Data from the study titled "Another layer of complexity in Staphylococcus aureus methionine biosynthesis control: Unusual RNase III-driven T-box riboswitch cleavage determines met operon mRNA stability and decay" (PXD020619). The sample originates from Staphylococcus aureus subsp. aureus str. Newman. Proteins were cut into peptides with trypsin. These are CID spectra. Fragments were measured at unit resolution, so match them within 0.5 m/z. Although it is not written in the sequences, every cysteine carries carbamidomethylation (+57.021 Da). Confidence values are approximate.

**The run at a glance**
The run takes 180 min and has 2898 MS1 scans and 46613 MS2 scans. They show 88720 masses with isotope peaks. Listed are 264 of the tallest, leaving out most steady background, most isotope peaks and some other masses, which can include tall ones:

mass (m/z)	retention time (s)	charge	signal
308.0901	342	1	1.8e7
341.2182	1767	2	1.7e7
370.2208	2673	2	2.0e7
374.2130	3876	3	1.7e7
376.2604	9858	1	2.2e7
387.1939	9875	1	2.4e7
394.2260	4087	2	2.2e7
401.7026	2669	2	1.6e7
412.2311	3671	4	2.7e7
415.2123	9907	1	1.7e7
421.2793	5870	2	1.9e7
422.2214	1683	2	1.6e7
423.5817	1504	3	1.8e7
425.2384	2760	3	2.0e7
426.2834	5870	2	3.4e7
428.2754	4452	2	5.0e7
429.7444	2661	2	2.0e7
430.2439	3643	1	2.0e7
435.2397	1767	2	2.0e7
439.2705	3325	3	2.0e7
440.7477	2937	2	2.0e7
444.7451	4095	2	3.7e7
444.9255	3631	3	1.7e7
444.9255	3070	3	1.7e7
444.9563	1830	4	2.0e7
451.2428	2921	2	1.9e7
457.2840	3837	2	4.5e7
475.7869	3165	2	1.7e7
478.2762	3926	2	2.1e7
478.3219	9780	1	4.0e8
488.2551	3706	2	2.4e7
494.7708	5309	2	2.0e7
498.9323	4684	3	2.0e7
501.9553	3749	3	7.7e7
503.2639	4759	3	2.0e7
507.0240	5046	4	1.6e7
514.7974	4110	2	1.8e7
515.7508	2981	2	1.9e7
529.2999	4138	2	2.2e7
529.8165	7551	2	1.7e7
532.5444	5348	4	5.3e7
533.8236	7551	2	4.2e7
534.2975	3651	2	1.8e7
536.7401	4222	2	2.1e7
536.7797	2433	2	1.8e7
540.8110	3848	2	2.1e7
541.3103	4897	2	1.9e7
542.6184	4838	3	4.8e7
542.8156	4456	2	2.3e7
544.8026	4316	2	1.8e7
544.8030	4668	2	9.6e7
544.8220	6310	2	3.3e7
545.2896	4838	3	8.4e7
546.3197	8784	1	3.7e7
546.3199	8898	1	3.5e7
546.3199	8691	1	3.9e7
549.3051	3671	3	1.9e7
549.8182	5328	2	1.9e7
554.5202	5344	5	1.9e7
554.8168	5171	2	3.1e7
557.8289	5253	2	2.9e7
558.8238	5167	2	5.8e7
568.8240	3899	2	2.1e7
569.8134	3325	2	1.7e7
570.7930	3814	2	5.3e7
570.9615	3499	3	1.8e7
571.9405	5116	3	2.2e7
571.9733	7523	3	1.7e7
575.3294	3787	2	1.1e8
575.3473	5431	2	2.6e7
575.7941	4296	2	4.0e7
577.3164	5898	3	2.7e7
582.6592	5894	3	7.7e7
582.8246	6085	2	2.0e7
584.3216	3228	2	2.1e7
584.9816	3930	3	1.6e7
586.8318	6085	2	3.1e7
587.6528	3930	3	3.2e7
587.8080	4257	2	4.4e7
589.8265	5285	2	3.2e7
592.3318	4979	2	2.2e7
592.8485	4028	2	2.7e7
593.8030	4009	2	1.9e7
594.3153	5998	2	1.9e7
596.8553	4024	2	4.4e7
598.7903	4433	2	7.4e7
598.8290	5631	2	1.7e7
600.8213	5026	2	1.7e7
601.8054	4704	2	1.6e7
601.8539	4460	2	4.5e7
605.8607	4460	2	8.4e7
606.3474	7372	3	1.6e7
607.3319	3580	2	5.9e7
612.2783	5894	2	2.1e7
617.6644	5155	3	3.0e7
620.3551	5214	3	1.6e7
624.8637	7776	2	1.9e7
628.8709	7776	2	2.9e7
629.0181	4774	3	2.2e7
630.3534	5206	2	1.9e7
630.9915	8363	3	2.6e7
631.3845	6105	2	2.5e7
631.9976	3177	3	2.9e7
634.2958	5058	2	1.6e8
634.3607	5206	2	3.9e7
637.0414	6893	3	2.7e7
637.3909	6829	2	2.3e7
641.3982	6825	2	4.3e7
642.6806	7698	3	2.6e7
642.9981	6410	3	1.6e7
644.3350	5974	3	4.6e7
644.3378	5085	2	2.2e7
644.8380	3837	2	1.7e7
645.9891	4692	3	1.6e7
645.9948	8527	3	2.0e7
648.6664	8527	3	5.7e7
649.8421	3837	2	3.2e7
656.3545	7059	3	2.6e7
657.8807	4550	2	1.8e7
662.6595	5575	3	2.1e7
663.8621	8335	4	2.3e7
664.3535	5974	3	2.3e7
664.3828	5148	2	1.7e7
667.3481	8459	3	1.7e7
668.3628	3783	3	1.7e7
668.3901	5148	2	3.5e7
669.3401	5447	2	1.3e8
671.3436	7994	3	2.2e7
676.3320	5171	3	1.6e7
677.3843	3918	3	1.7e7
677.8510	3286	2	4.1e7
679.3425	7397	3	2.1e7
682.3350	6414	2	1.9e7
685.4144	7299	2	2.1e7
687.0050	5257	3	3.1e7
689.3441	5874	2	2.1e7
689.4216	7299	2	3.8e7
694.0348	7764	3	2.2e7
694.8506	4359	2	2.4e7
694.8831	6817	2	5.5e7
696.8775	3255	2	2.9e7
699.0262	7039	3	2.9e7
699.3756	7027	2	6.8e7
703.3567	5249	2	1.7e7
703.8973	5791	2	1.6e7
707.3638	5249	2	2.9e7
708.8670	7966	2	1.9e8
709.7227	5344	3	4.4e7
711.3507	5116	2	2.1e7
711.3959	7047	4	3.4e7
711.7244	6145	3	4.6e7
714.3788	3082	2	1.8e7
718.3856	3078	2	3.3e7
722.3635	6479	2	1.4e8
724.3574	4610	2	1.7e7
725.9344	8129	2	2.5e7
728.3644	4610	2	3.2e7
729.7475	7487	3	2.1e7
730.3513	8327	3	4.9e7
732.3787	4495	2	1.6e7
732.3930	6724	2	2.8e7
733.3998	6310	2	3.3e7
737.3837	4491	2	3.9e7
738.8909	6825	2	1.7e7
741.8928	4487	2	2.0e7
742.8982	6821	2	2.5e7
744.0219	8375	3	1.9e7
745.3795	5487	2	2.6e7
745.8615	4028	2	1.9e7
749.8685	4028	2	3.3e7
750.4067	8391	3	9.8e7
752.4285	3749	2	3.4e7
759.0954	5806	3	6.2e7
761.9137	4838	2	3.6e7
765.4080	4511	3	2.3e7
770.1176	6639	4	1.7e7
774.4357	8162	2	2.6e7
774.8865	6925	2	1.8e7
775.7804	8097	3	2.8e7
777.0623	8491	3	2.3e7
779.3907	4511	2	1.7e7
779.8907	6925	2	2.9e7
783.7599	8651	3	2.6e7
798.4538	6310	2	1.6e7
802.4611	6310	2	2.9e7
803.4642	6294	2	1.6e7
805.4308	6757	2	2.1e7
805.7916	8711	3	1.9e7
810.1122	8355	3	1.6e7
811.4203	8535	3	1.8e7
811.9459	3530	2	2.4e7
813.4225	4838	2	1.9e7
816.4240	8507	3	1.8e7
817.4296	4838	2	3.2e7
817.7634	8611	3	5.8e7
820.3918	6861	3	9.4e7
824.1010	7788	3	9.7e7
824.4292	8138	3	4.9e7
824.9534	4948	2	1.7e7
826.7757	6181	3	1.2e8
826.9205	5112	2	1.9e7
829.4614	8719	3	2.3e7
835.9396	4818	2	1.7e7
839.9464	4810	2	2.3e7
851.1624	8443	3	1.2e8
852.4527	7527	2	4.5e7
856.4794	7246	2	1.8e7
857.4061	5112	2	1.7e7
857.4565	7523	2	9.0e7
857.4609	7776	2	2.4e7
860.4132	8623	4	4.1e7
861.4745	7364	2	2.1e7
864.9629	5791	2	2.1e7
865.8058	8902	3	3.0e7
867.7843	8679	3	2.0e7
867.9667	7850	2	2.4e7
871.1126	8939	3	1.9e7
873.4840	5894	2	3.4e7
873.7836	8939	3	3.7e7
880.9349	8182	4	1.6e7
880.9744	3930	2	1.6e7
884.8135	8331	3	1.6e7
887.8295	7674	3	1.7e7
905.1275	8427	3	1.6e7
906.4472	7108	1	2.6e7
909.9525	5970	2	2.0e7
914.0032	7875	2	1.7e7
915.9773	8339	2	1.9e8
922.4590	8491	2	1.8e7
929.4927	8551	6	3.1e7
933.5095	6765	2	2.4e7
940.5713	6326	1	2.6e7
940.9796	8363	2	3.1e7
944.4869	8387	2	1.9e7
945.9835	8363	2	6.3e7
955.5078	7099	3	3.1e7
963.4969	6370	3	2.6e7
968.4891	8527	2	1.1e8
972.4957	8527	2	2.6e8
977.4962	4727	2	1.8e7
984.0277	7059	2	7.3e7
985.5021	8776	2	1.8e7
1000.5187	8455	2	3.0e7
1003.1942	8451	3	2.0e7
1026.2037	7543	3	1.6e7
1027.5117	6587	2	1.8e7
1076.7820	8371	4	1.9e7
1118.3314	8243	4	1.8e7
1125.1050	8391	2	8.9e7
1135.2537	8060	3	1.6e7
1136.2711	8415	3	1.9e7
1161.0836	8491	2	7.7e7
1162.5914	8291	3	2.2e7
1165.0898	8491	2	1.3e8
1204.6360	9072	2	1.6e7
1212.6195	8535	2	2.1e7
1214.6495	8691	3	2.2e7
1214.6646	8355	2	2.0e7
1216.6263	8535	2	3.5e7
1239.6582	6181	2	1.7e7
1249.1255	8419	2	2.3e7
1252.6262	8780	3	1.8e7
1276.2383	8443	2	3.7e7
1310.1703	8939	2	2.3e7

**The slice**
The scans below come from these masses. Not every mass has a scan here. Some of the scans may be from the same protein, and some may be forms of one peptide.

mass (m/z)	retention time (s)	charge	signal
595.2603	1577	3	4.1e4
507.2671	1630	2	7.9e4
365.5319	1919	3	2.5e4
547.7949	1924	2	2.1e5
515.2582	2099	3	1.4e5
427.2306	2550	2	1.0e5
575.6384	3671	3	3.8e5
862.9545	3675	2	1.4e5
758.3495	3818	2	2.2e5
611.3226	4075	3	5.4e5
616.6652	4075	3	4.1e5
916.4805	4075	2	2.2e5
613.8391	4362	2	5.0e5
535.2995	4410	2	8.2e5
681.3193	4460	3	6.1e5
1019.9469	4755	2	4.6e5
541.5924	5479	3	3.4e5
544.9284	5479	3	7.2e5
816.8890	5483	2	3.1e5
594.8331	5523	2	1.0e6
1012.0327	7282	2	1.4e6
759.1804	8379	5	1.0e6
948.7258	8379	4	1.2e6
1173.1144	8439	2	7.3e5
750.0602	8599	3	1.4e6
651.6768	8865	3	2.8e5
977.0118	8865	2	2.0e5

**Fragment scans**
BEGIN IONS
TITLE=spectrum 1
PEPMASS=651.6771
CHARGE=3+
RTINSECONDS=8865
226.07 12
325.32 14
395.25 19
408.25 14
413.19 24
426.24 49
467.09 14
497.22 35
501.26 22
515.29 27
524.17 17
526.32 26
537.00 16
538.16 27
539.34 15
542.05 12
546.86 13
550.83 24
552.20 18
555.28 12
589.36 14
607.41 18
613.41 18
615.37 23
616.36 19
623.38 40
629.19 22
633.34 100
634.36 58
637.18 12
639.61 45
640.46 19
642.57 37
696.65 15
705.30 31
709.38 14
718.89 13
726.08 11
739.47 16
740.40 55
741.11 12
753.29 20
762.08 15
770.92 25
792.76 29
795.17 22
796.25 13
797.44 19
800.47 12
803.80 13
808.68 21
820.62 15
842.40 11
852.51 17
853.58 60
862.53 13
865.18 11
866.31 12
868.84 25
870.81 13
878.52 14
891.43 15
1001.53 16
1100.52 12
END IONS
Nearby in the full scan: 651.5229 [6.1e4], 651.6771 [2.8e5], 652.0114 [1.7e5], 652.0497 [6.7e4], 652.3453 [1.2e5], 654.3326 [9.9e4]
Interpreted peaks:
413.19: y_3 +EEK(+8)
526.32: y_4 +L
740.40: y_6 +TL
853.58: y_7 +I
1001.53: b_9
501.26: b_9++
1100.52: b_10 +V
550.83: b_10++
607.41: b_11++ +I
770.92: b_14++ +TLL
395.25: y_3-H2O
705.30: b_13-H2O++
762.08: y_13++ or b_14-H2O++
Top candidate: EEATEVVNEVITLLEEK(+8)
Probability correct: 90%
Protein: Pur operon repressor (purR, A0A0H3KB19)

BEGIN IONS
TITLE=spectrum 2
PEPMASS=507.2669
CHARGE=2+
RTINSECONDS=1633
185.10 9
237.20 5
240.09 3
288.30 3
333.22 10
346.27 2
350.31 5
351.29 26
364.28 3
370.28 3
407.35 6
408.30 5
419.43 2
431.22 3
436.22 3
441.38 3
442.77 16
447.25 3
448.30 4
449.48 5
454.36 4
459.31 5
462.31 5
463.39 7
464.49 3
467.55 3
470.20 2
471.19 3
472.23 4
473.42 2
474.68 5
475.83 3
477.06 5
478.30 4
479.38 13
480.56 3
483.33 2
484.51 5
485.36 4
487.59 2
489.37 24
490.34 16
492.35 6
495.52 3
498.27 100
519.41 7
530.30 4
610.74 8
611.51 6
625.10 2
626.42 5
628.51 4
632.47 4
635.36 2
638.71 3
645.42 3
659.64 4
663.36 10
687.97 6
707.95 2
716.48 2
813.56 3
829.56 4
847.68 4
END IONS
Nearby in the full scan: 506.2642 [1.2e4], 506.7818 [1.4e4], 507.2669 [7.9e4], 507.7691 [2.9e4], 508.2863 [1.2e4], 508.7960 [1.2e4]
Interpreted peaks:
185.10: y_1 +R(+10)
351.29: y_2 +R(+10)
813.56: y_6
442.77: y_7++ +A
364.28: b_3 +EAY
663.36: b_6 +LAD
829.56: b_7 +R(+10)
333.22: y_2-H2O
448.30: y_3-H2O
632.47: y_5-H2O
346.27: b_3-H2O
459.31: b_4-H2O
530.30: b_5-H2O
498.27: parent-H2O++
Top candidate: EAYLADR(+10)R(+10)
Probability correct: 99%
Protein: 2,3-bisphosphoglycerate-dependent phosphoglycerate mutase (gpmA, A6QJQ5)

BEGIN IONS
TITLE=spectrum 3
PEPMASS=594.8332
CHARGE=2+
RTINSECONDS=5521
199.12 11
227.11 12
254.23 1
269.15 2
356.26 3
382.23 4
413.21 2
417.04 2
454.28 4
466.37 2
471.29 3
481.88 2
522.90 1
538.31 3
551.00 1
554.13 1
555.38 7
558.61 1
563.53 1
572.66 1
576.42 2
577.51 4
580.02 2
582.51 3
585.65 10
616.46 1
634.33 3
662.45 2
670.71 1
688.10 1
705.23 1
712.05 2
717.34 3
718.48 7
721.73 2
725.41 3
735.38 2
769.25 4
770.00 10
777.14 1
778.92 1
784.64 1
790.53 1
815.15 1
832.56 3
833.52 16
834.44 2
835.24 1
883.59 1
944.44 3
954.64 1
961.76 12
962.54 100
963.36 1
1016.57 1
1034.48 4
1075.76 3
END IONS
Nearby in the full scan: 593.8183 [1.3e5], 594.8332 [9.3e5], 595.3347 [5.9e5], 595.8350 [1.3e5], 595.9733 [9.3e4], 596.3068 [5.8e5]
Interpreted peaks:
254.23: y_2 +VK(+8)
555.38: y_5 +TSL
718.48: y_6 +Y
833.52: y_7 +D
962.54: y_8 +E
1075.76: y_9 +I
227.11: b_2 +LI
356.26: b_3 +E
471.29: b_4 +D
634.33: b_5 +Y
1034.48: b_9
944.44: y_8-H2O
717.34: b_6-H2O
199.12: a_2
585.65: parent-H2O++
834.44: y_7 isotope
963.36: y_8 isotope
Top candidate: LIEDYTSLVK(+8)
Probability correct: 99%
Protein: Pur operon repressor (purR, A0A0H3KB19)

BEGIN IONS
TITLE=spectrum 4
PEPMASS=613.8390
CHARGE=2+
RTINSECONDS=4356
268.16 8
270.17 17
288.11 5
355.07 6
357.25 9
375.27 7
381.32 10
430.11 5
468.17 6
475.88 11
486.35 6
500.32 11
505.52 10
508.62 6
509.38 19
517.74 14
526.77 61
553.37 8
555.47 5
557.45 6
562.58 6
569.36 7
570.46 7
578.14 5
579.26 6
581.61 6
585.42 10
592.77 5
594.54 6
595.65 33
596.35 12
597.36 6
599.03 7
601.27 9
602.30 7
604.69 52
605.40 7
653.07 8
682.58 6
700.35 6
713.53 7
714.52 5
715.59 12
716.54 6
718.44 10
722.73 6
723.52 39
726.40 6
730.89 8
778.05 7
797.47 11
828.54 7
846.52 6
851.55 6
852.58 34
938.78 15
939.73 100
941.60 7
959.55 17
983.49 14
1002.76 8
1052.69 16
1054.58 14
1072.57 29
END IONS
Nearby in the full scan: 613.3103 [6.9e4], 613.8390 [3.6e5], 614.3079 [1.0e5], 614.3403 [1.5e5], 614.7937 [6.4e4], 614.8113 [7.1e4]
Interpreted peaks:
268.16: y_2 +IK(+8)
381.32: y_3 +I
509.38: y_4 +Q
723.52: y_6 +DV
852.58: y_7 +E
939.73: y_8 +S
1052.69: y_9 +I
526.77: y_9++
570.46: y_10++ +S
288.11: b_3 +SSI
375.27: b_4 +S
718.44: b_7 +EDV
846.52: b_8 +Q
959.55: b_9 +I
1072.57: b_10 +I
270.17: b_3-H2O
357.25: b_4-H2O
486.35: b_5-H2O
601.27: b_6-H2O
700.35: b_7-H2O
828.54: b_8-H2O
941.60: b_9-H2O
1054.58: b_10-H2O
604.69: parent-H2O++
Top candidate: SSISEDVQIIK(+8)
Probability correct: 99%
Protein: Pur operon repressor (purR, A0A0H3KB19)

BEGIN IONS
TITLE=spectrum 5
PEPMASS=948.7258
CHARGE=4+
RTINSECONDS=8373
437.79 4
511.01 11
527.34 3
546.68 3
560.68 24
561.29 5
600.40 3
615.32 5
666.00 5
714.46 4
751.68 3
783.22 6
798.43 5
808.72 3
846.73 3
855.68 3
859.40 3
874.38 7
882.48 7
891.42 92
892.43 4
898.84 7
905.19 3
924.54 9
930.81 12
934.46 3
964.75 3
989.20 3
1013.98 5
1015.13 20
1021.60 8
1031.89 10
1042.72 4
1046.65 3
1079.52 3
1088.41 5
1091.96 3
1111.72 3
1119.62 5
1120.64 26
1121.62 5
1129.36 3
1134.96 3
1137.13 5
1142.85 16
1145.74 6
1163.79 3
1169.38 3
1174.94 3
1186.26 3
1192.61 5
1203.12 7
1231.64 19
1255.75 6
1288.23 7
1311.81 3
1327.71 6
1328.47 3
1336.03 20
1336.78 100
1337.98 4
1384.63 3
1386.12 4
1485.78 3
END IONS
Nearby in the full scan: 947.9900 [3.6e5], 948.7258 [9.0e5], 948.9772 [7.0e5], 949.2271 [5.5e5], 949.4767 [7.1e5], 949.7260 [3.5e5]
Interpreted peaks:
891.42: y_7
964.75: y_17++
1015.13: y_18++ +T
1145.74: y_20++ +NF
1203.12: y_21++ +D
1231.64: y_22++ +G
1288.23: y_23++ +I
1336.78: y_24++ +P
615.32: b_5
714.46: b_6 +V
874.38: b_7 +C
1021.60: b_8 +F
511.01: b_8++
1120.64: b_9 +V
560.68: b_9++
1485.78: b_13-NH3
892.43: y_7 isotope
1121.62: b_9 isotope
Top candidate: R(+10)HPVDVCFVPIGDNFTMGIDDASYAINEFIK(+8)PK(+8)
Probability correct: 90%
Protein: UPF0173 metal-dependent hydrolase NWMN_1601 (NWMN_1601, A6QHP1)

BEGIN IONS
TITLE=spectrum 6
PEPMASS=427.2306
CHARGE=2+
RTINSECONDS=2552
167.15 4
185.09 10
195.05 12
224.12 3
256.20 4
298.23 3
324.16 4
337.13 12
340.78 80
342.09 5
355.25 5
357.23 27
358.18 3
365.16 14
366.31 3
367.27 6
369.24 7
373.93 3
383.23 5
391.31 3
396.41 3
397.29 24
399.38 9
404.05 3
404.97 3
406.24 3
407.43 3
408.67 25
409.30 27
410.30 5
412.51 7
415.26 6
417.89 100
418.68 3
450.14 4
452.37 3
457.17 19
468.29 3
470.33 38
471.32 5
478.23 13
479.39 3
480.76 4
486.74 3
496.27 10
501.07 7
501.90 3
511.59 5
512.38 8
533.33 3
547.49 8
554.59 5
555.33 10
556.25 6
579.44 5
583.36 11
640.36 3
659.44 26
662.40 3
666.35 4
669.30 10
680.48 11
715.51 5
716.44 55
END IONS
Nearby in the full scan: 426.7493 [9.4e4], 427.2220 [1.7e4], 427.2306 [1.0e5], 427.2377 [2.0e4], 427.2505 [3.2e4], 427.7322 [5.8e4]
Interpreted peaks:
185.09: y_1 +R(+10)
298.23: y_2 +I
397.29: y_3 +V
512.38: y_4 +D
659.44: y_5 +F
716.44: y_6 +G
195.05: b_2 +HG
342.09: b_3 +F
457.17: b_4 +D
556.25: b_5 +V
669.30: b_6 +I
324.16: b_3-H2O
417.89: parent-H2O++
Top candidate: HGFDVIR(+10)
Probability correct: 99%
Protein: Hydrolase (NWMN_1210, A0A0H3KG67)

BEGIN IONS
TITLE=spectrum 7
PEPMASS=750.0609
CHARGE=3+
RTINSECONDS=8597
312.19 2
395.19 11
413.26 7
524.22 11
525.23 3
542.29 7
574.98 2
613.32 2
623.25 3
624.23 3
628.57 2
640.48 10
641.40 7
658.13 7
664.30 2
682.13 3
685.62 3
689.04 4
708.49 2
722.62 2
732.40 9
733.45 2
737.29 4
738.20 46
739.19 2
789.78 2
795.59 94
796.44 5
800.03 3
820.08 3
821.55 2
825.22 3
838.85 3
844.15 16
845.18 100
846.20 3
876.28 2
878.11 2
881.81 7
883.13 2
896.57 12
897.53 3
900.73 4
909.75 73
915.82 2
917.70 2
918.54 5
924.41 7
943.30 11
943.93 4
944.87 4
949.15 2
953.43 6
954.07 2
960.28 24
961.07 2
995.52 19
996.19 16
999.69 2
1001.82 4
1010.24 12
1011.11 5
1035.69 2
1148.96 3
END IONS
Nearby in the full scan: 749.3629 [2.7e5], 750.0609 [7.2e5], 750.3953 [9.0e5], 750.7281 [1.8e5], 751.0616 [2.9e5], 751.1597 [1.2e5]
Interpreted peaks:
1035.69: y_8
689.04: y_11++ +EVI
795.59: y_13++ +VN
845.18: y_14++ +V
909.75: y_15++ +E
960.28: y_16++ +T
640.48: y_16+++
995.52: y_17++ +A
312.19: b_3-H2O
413.26: b_4-H2O
Top candidate: EEATEVVNEVITLLEEK(+8)ER(+10)
Probability correct: 99%
Protein: Pur operon repressor (purR, A0A0H3KB19)

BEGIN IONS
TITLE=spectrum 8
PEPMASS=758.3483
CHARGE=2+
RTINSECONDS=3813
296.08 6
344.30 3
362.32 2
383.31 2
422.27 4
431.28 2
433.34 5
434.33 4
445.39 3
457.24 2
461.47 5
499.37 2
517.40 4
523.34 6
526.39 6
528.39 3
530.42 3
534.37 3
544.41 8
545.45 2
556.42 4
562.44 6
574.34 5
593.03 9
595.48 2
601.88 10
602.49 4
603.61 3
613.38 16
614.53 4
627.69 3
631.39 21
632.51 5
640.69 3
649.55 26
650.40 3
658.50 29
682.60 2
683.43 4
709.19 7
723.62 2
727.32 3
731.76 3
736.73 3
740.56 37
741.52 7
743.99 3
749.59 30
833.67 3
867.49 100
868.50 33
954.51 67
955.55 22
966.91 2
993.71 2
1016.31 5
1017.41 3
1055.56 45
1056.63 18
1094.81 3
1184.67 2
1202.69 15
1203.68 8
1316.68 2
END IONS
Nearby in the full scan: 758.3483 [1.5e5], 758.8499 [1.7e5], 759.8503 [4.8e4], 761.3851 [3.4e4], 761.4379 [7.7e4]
Interpreted peaks:
422.27: y_3 +SCR
523.34: y_4 +T
683.43: y_5 +C
867.49: y_7 +PS
954.51: y_8 +S
1055.56: y_9 +T
528.39: y_9++
1202.69: y_10 +F
601.88: y_10++
658.50: y_11++ +L
461.47: b_4
562.44: b_5 +T
649.55: b_6 +S
833.67: b_8 +PS
993.71: b_9 +C
1184.67: y_10-H2O
593.03: y_10-H2O++
544.41: b_5-H2O
631.39: b_6-H2O
433.34: a_4
534.37: a_5
749.59: parent-H2O++
632.51: b_6-H2O isotope
650.40: b_6 isotope
868.50: y_7 isotope
955.55: y_8 isotope
1056.63: y_9 isotope
1203.68: y_10 isotope
Top candidate: VTLFTSPSCTSCR
Probability correct: 99%
Protein: Global transcriptional regulator Spx (spx, P60378)

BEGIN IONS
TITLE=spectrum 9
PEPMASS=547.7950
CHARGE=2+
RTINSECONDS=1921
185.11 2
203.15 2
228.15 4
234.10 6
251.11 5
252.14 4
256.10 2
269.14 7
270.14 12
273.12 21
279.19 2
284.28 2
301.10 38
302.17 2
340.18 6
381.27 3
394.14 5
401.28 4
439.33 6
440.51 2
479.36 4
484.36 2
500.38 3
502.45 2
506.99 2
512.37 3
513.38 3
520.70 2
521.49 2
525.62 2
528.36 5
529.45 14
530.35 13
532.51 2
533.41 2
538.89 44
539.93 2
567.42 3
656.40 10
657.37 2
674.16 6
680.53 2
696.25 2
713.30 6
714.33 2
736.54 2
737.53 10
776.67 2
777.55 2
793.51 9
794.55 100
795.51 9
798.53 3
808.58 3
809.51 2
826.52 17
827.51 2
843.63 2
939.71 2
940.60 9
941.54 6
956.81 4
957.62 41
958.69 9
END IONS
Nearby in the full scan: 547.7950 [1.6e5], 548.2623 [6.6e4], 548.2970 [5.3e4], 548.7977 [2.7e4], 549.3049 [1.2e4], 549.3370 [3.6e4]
Interpreted peaks:
269.14: y_2 +NK(+8)
439.33: y_4 +GL
567.42: y_5 +Q
737.53: y_7 +GL
794.55: y_8 +G
957.62: y_9 +Y
479.36: y_9++
301.10: b_2 +HY
528.36: b_5 +GGL
656.40: b_6 +Q
713.30: b_7 +G
826.52: b_8 +L
777.55: y_8-NH3
340.18: b_3-H2O
808.58: b_8-H2O
273.12: a_2
500.38: a_5
798.53: a_8
940.60: b_9 or y_9-NH3
538.89: parent-H2O++
440.51: y_4 isotope
657.37: b_6 isotope
714.33: b_7 isotope
795.51: y_8 isotope
827.51: b_8 isotope
958.69: y_9 isotope
Top candidate: HYGGLQGLNK(+8)
Probability correct: 99%
Protein: 2,3-bisphosphoglycerate-dependent phosphoglycerate mutase (gpmA, A6QJQ5)

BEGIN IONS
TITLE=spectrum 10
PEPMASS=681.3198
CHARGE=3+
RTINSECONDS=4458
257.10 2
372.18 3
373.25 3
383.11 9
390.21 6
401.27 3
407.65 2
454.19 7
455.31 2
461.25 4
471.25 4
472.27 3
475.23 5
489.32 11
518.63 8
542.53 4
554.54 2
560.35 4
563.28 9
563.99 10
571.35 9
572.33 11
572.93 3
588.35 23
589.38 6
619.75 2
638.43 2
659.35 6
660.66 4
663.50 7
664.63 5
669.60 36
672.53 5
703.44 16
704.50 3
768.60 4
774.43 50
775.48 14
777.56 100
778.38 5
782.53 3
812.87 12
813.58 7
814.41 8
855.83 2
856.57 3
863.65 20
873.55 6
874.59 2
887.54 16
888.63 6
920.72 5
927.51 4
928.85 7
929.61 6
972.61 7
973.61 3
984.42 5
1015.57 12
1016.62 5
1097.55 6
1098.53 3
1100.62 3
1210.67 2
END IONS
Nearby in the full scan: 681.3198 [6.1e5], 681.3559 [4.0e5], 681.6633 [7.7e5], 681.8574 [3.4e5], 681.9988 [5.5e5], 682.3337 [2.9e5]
Interpreted peaks:
461.25: y_3 +FER(+10)
814.41: y_6 +HTD
927.51: y_7 +I
777.56: y_13++
518.63: y_13+++
812.87: y_14++ +A
863.65: y_15++ +T
489.32: b_5
659.35: y_5-H2O
401.27: b_4-NH3
471.25: b_5-H2O
984.42: b_10-H2O
1210.67: b_12-H2O
Top candidate: QGMTAPQCAGIIHTDFER(+10)
Probability correct: 99%
Protein: Ribosome-binding ATPase YchF (ychF, A0A0H3K6X1)

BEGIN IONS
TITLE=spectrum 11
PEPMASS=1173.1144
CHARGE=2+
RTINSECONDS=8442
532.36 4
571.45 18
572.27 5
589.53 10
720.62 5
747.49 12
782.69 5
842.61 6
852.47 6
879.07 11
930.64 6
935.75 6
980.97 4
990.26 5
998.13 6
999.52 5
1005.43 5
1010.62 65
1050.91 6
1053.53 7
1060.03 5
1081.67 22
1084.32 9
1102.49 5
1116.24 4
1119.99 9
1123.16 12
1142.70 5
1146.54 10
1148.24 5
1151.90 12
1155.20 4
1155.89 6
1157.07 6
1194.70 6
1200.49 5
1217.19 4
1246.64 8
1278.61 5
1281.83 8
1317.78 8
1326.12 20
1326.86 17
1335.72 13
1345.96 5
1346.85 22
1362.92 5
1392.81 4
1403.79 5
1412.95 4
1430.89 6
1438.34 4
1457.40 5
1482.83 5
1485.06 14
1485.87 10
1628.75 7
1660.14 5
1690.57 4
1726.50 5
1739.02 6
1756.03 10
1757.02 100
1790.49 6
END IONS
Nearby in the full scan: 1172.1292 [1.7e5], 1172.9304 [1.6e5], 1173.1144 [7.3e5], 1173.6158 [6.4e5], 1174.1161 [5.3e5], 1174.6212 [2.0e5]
Interpreted peaks:
1010.62: y_8
1081.67: y_9 +A
1194.70: y_10 +L
1281.83: y_11 +S
1757.02: y_15
879.07: y_15++
589.53: b_6
1335.72: b_13
1739.02: y_15-H2O
571.45: b_6-H2O
1246.64: b_12-H2O
1317.78: b_13-H2O
572.27: b_6-H2O isotope
Top candidate: GFTVAIPNYTSLAPMLEQLNR(+10)
Probability correct: 90%
Protein: Lipid II isoglutaminyl synthase (glutamine-hydrolyzing) subunit MurT (murT, A0A0H3JUU7)

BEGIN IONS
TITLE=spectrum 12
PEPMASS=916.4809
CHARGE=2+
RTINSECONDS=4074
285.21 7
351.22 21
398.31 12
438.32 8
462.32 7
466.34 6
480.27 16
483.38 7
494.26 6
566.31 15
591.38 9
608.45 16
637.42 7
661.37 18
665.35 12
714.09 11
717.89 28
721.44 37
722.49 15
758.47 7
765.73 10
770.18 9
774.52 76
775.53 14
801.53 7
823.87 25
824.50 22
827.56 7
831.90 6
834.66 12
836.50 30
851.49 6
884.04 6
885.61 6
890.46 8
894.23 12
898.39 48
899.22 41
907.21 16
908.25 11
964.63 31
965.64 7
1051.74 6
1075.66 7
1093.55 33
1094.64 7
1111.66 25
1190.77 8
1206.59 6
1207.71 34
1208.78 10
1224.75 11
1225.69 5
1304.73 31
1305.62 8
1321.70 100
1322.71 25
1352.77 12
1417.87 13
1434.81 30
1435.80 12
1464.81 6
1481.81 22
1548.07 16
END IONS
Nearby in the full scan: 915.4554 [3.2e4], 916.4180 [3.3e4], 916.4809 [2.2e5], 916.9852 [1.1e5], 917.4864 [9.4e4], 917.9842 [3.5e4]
Interpreted peaks:
351.22: y_3 +GFK
480.27: y_4 +E
721.44: y_6 +LQ
836.50: y_7 +D
964.63: y_8 +K
1093.55: y_9 +E
1207.71: y_10 +N
1321.70: y_11 +N
661.37: y_11++
1434.81: y_12 +I
717.89: y_12++
1548.07: y_13 +L
774.52: y_13++
285.21: b_3 +GQV
398.31: b_4 +L
1111.66: b_10
1224.75: b_11 +L
1352.77: b_12 +Q
1481.81: b_13 +E
770.18: b_14++ +G
462.32: y_4-H2O
591.38: y_5-NH3
1075.66: y_9-H2O
1190.77: y_10-NH3
1304.73: y_11-NH3
1417.87: y_12-NH3
765.73: y_13-H2O++
494.26: b_5-NH3
851.49: b_8-NH3
1206.59: b_11-H2O
1464.81: b_13-NH3
483.38: a_5
608.45: b_6-NH3 or y_5
965.64: y_8 isotope
1208.78: y_10 isotope
1225.69: b_11 isotope
1305.62: y_11-NH3 isotope
1322.71: y_11 isotope
1435.80: y_12 isotope
Top candidate: GQVLINNEKDLQEGFK
Probability correct: 99%
Protein: N5-carboxyaminoimidazole ribonucleotide synthase (purK, Q99V32)

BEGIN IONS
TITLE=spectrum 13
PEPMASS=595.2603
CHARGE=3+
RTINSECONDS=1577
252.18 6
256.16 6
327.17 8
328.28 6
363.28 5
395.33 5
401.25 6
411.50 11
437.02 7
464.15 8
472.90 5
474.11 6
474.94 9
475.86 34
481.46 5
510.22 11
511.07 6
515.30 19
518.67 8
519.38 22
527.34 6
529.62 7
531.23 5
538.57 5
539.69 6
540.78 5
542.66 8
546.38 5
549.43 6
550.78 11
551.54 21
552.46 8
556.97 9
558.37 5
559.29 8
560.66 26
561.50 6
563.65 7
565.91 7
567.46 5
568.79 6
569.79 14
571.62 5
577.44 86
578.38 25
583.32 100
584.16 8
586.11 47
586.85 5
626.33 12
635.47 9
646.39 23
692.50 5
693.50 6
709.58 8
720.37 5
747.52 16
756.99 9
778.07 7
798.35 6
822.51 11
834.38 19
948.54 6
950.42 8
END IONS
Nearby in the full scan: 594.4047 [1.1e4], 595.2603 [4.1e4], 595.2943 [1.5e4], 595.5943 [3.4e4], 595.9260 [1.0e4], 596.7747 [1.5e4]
Interpreted peaks:
401.25: y_3 +ESR(+10)
515.30: y_4 +N
646.39: y_5 +M
747.52: y_6 +T
834.38: y_7 +S
693.50: b_6
822.51: b_7 +E
950.42: b_8 +Q
475.86: b_8++
519.38: b_9++ +S
569.79: b_10++ +T
635.47: b_11++ +M
692.50: b_12++ +N
756.99: b_13++ +E
626.33: b_11-H2O++
252.18: a_3
Top candidate: AHAHEFEQSTMNESR(+10)
Probability correct: 99%
Protein: Lipid II isoglutaminyl synthase (glutamine-hydrolyzing) subunit MurT (murT, A0A0H3JUU7)

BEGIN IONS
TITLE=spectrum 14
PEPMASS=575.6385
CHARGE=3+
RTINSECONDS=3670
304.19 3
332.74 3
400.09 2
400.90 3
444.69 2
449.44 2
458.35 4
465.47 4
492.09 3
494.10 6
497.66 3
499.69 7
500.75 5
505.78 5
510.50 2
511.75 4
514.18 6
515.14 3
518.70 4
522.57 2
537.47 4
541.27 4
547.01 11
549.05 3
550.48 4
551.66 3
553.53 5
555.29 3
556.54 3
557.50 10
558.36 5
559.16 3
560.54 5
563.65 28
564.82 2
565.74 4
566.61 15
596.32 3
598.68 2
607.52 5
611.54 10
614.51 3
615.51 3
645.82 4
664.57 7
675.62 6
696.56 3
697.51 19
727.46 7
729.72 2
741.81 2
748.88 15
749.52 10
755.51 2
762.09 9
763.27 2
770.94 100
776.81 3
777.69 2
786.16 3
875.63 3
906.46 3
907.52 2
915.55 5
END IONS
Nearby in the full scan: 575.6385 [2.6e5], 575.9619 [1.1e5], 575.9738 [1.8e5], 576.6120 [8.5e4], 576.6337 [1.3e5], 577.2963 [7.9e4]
Interpreted peaks:
697.51: y_6
770.94: y_13++
550.48: b_5
915.55: b_8 +K(+8)ND
762.09: y_13-H2O++
Top candidate: AISYDK(+8)NDITQEAIK(+8)
Probability correct: 99%
Protein: Uncharacterized protein (NWMN_1374, A0A0H3KCT4)

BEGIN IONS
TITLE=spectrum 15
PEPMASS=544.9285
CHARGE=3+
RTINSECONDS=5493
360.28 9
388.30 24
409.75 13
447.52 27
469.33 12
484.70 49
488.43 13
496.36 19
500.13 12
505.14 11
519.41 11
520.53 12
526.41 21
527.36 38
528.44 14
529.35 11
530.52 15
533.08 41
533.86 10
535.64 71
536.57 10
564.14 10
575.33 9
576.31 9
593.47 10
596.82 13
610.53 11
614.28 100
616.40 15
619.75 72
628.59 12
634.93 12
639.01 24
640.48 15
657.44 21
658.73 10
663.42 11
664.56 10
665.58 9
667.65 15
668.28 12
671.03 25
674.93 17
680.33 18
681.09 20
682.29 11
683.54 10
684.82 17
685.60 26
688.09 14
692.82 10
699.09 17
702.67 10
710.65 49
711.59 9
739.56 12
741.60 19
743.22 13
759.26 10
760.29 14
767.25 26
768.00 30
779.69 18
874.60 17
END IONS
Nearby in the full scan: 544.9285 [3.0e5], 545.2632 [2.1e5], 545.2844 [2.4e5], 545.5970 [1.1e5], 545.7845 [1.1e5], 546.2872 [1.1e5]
Interpreted peaks:
469.33: y_3 +HFR(+10)
484.70: y_8++
614.28: y_10++ +MQ
671.03: y_11++ +I
533.08: b_9++
Top candidate: EYIMQDGDIVHFR(+10)
Probability correct: 30%
Protein: Ribosome-binding ATPase YchF (ychF, A0A0H3K6X1), if the peptide is right

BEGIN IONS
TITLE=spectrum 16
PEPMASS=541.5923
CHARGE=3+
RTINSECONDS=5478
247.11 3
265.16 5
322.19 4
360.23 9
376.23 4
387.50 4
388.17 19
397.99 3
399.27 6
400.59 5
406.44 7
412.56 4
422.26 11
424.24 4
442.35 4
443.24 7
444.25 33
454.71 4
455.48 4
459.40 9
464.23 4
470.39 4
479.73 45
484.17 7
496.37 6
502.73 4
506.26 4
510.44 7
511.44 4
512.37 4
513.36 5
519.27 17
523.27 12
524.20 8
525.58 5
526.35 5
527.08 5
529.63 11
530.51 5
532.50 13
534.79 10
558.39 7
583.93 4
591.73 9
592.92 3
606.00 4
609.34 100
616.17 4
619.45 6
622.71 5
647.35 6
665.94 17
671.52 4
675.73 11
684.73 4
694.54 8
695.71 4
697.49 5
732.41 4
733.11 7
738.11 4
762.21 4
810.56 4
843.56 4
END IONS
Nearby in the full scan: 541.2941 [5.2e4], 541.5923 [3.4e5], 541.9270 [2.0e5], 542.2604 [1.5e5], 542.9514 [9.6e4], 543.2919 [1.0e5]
Interpreted peaks:
459.40: y_3 +HFR
558.39: y_4 +V
671.52: y_5 +I
843.56: y_7 +GD
422.26: y_7++
479.73: y_8++ +D
609.34: y_10++ +MQ
665.94: y_11++ +I
444.25: y_11+++
406.44: b_3 +EYI
388.17: b_3-H2O
519.27: b_4-H2O
Top candidate: EYIMQDGDIVHFR
Probability correct: 99%
Protein: Ribosome-binding ATPase YchF (ychF, A0A0H3K6X1)

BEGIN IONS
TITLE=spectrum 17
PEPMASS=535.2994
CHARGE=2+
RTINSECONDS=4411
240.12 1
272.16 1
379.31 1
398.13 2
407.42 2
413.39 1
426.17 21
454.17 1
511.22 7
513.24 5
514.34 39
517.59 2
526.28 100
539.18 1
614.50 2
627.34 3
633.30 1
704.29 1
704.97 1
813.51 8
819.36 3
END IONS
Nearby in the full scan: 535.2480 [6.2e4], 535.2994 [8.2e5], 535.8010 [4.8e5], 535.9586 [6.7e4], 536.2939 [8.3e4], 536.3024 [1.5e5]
Interpreted peaks:
514.34: y_4
627.34: y_5 +I
813.51: y_6 +W
426.17: b_3-NH3
526.28: parent-H2O++
Top candidate: QQWIPVYK(+8)
Probability correct: 80%
Protein: 2,3-bisphosphoglycerate-dependent phosphoglycerate mutase (gpmA, A6QJQ5), if the peptide is right

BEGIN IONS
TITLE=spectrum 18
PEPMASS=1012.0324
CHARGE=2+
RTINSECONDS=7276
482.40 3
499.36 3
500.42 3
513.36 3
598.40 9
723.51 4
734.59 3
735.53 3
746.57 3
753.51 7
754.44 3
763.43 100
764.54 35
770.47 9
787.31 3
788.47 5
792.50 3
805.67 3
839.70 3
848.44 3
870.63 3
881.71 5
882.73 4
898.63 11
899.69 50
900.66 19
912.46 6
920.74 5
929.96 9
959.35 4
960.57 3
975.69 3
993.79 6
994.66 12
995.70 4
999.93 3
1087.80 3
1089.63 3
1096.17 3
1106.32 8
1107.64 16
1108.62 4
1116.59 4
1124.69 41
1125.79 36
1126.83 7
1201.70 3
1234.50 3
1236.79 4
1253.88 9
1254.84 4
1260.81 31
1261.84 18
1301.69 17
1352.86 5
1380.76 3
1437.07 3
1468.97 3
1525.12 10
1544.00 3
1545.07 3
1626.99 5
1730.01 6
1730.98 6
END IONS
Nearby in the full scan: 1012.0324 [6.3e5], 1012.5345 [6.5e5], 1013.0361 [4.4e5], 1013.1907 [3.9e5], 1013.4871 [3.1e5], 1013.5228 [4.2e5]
Interpreted peaks:
763.43: y_7
899.69: y_8 +K(+8)
1125.79: y_10 +IL
1253.88: y_11 +Q
1352.86: y_12 +V
734.59: y_13++ +D
1525.12: y_14 +G
499.36: b_5
770.47: b_8 +GDV
898.63: b_9 +Q
1124.69: b_11 +IL
1260.81: b_12 +K(+8)
1544.00: b_15 +PGE
1730.01: b_17 +SV
929.96: b_18++ +Q
1236.79: y_11-NH3
482.40: b_5-NH3
753.51: b_8-NH3
1107.64: b_11-NH3
870.63: a_9
994.66: y_9-H2O or b_10-NH3
754.44: b_8-NH3 isotope
764.54: y_7 isotope
900.66: y_8 isotope
1108.62: b_11-NH3 isotope
1126.83: y_10 isotope
1254.84: y_11 isotope
1261.84: b_12 isotope
1545.07: b_15 isotope
1730.98: b_17 isotope
Top candidate: DAVNVGDVQILK(+8)PGESVQF
Probability correct: 99%
Protein: UPF0173 metal-dependent hydrolase NWMN_1601 (NWMN_1601, A6QHP1)

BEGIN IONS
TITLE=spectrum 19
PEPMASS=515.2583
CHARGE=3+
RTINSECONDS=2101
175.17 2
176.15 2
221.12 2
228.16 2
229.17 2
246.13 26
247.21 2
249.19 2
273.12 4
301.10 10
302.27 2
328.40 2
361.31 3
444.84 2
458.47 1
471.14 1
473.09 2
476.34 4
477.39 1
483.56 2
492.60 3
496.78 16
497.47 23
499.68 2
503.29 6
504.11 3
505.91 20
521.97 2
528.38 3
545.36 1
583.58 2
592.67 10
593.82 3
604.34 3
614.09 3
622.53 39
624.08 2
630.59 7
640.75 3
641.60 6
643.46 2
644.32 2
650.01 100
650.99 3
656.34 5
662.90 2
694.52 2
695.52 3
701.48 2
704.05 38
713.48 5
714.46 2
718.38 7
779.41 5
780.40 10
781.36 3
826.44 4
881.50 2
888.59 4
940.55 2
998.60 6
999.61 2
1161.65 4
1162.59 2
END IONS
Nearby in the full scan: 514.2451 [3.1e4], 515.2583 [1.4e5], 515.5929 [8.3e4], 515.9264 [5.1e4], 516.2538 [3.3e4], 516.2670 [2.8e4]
Compared with scan 9, this peptide measures about 449.18 Da heavier. Shared peaks include scan 9's b_2, b_5, b_6, b_7 and b_8. Shifted by that mass, divided by the ion's charge: that scan's y_2 to 718.38 (y_6 here), y_4 to 888.59 (y_8 here), y_9++ to 704.05 (y_13++ here).
Interpreted peaks:
246.13: y_2 +AR
361.31: y_3 +D
476.34: y_4 +D
604.34: y_5 +K
718.38: y_6 +N
888.59: y_8 +GL
444.84: y_8++
622.53: y_12++
704.05: y_13++ +Y
301.10: b_2 +HY
528.38: b_5 +GGL
656.34: b_6 +Q
713.48: b_7 +G
826.44: b_8 +L
592.67: b_11++ +NKD
650.01: b_12++ +D
998.60: y_9-H2O
273.12: a_2
477.39: y_4 isotope
714.46: b_7 isotope
999.61: y_9-H2O isotope
Top candidate: HYGGLQGLNKDDAR
Probability correct: 99%
Protein: 2,3-bisphosphoglycerate-dependent phosphoglycerate mutase (gpmA, A6QJQ5)

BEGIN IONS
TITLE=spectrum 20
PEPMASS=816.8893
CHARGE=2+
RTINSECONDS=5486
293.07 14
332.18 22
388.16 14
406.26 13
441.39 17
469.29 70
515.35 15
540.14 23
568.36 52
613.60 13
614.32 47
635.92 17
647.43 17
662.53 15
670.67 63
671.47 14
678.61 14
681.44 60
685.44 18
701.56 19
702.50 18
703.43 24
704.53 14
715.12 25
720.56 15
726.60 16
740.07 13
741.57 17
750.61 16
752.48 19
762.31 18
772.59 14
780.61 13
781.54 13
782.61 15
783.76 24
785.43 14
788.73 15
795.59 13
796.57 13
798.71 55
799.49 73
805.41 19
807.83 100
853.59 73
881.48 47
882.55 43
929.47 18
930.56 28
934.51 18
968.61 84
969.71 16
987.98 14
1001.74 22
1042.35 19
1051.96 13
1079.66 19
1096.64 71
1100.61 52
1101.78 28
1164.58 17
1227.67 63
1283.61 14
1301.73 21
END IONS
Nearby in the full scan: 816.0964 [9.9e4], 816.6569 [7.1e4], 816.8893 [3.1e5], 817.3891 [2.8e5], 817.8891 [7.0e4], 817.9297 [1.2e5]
Compared with scan 16, the neutral mass is about 10.01 Da heavier. Recurring here: that scan's b_3. Moved by the same mass, divided by the ion's charge: that scan's y_3 to 469.29, y_4 to 568.36, y_5 to 681.44, y_7 to 853.59, y_10++ to 614.32.
Interpreted peaks:
332.18: y_2 +FR(+10)
469.29: y_3 +H
568.36: y_4 +V
681.44: y_5 +I
796.57: y_6 +D
853.59: y_7 +G
968.61: y_8 +D
1096.64: y_9 +Q
1227.67: y_10 +M
614.32: y_10++
293.07: b_2 +EY
406.26: b_3 +I
1164.58: b_10
1301.73: b_11 +H
647.43: b_5-H2O
762.31: b_6-H2O
934.51: b_8-H2O
1283.61: b_11-H2O
807.83: parent-H2O++
969.71: y_8 isotope
Top candidate: EYIMQDGDIVHFR(+10)
Probability correct: 99%
Protein: Ribosome-binding ATPase YchF (ychF, A0A0H3K6X1)

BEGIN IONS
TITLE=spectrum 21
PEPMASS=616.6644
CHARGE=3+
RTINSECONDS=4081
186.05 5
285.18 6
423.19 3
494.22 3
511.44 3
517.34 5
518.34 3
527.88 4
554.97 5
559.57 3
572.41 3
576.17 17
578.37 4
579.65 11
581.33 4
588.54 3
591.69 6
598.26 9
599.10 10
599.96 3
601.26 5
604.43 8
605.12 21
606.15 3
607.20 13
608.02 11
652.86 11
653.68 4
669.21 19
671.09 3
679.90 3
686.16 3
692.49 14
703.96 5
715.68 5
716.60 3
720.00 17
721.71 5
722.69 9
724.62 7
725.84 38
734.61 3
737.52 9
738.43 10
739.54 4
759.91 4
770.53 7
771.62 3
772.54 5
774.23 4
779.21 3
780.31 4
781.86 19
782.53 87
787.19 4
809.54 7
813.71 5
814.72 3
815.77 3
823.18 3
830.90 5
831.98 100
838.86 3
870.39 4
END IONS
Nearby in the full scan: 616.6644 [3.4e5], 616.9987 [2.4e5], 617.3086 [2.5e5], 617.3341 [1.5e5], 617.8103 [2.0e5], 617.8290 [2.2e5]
Relative to scan 12, the neutral mass is about 16.02 Da heavier. Shifted by that mass, divided by the ion's charge: that scan's y_11++ to 669.21, y_12++ to 725.84, y_13++ to 782.53.
Interpreted peaks:
669.21: y_11++
725.84: y_12++ +I
782.53: y_13++ +L
831.98: y_14++ +V
186.05: b_2 +GQ
511.44: b_5 +VLI
598.26: y_5-H2O
Top candidate: GQVLINNEK(+8)DLQEGFK(+8)
Probability correct: 80%
Protein: N5-carboxyaminoimidazole ribonucleotide synthase (purK, Q99V32), if the peptide is right

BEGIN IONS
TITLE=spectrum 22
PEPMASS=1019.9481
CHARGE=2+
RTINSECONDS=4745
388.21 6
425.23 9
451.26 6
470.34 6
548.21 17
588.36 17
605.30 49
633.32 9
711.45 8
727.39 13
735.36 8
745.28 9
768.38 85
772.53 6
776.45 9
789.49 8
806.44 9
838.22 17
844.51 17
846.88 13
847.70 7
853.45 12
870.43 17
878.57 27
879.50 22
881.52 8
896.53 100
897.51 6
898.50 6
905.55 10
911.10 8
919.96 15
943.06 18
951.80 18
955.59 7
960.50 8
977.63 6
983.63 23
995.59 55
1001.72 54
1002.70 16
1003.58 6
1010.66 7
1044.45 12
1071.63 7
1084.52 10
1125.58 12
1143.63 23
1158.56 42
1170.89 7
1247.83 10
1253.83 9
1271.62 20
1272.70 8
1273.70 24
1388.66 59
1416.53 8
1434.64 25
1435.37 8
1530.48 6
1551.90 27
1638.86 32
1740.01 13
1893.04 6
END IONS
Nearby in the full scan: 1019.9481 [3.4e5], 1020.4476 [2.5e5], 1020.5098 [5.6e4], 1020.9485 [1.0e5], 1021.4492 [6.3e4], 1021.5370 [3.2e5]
Interpreted peaks:
548.21: y_6
605.30: y_7 +G
768.38: y_8 +Y
896.53: y_9 +Q
995.59: y_10 +V
1158.56: y_11 +Y
1273.70: y_12 +D
1388.66: y_13 +D
1551.90: y_14 +Y
776.45: y_14++
1638.86: y_15 +S
870.43: y_16++ +T
919.96: y_17++ +V
881.52: b_8
1044.45: b_9 +Y
1143.63: b_10 +V
1271.62: b_11 +Q
1434.64: b_12 +Y
1893.04: b_18
588.36: y_7-NH3
878.57: y_9-H2O
977.63: y_10-H2O
911.10: y_17-H2O++
470.34: b_5-H2O
633.32: b_6-H2O
1125.58: b_10-H2O
853.45: a_8
897.51: y_9 isotope
1272.70: b_11 isotope
Top candidate: AEVTSYDDYVQYGGESGAK
Probability correct: 99%
Protein: Ribosome-binding ATPase YchF (ychF, A0A0H3K6X1)

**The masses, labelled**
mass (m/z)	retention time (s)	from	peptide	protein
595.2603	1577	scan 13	AHAHEFEQSTMNESR(+10)	murT
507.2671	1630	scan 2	EAYLADR(+10)R(+10)	gpmA
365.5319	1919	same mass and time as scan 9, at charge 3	HYGGLQGLNK(+8)	gpmA
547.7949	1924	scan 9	HYGGLQGLNK(+8)	gpmA
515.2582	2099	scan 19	HYGGLQGLNKDDAR	gpmA
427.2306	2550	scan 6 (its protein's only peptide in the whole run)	HGFDVIR(+10)	Hydrolase (A0A0H3KG67) (rests on one peptide)
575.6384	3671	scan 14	AISYDK(+8)NDITQEAIK(+8)	Uncharacterized protein (A0A0H3KCT4)
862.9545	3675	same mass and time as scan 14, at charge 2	AISYDK(+8)NDITQEAIK(+8)	Uncharacterized protein (A0A0H3KCT4)
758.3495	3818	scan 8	VTLFTSPSCTSCR	spx
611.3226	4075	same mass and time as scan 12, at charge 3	GQVLINNEKDLQEGFK	purK
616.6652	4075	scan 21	GQVLINNEK(+8)DLQEGFK(+8) (uncertain)	purK, if the peptide is right
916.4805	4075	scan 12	GQVLINNEKDLQEGFK	purK
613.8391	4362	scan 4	SSISEDVQIIK(+8)	purR
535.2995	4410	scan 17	QQWIPVYK(+8) (uncertain)	gpmA, if the peptide is right
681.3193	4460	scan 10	QGMTAPQCAGIIHTDFER(+10)	ychF
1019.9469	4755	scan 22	AEVTSYDDYVQYGGESGAK	ychF
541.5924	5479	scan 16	EYIMQDGDIVHFR	ychF
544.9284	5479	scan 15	EYIMQDGDIVHFR(+10) (only a guess)	ychF, if the peptide is right
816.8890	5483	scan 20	EYIMQDGDIVHFR(+10)	ychF
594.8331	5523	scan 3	LIEDYTSLVK(+8)	purR
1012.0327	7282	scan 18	DAVNVGDVQILK(+8)PGESVQF	NWMN_1601
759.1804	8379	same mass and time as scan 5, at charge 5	R(+10)HPVDVCFVPIGDNFTMGIDDASYAINEFIK(+8)PK(+8)	NWMN_1601
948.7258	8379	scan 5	R(+10)HPVDVCFVPIGDNFTMGIDDASYAINEFIK(+8)PK(+8)	NWMN_1601
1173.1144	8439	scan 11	GFTVAIPNYTSLAPMLEQLNR(+10)	murT
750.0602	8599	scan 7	EEATEVVNEVITLLEEK(+8)ER(+10)	purR
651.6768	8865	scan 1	EEATEVVNEVITLLEEK(+8)	purR
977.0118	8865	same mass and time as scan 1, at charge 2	EEATEVVNEVITLLEEK(+8)	purR

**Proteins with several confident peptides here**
- Scans 1, 3, 4 and 7: 4 peptides of Pur operon repressor (purR, A0A0H3KB19). These scans cover residues 38-48, 78-96 and 242-251 of its 274 residues.
- Scans 2, 9 and 19: 3 peptides of 2,3-bisphosphoglycerate-dependent phosphoglycerate mutase (gpmA, A6QJQ5). These scans cover residues 89-102 and 130-137 of its 228 residues. Scan 17 may belong here too.
- Scans 5 and 18: 2 peptides of UPF0173 metal-dependent hydrolase NWMN_1601 (NWMN_1601, A6QHP1). These scans cover residues 157-189 and 211-229 of its 229 residues.
- Scans 10, 16, 20 and 22: 3 peptides of Ribosome-binding ATPase YchF (ychF, A0A0H3K6X1). These scans cover residues 299-316, 321-339 and 350-362 of its 365 residues. Scan 15 may belong here too.
- Scans 11 and 13: 2 peptides of Lipid II isoglutaminyl synthase (glutamine-hydrolyzing) subunit MurT (murT, A0A0H3JUU7). These scans cover residues 186-200 and 410-430 of its 437 residues.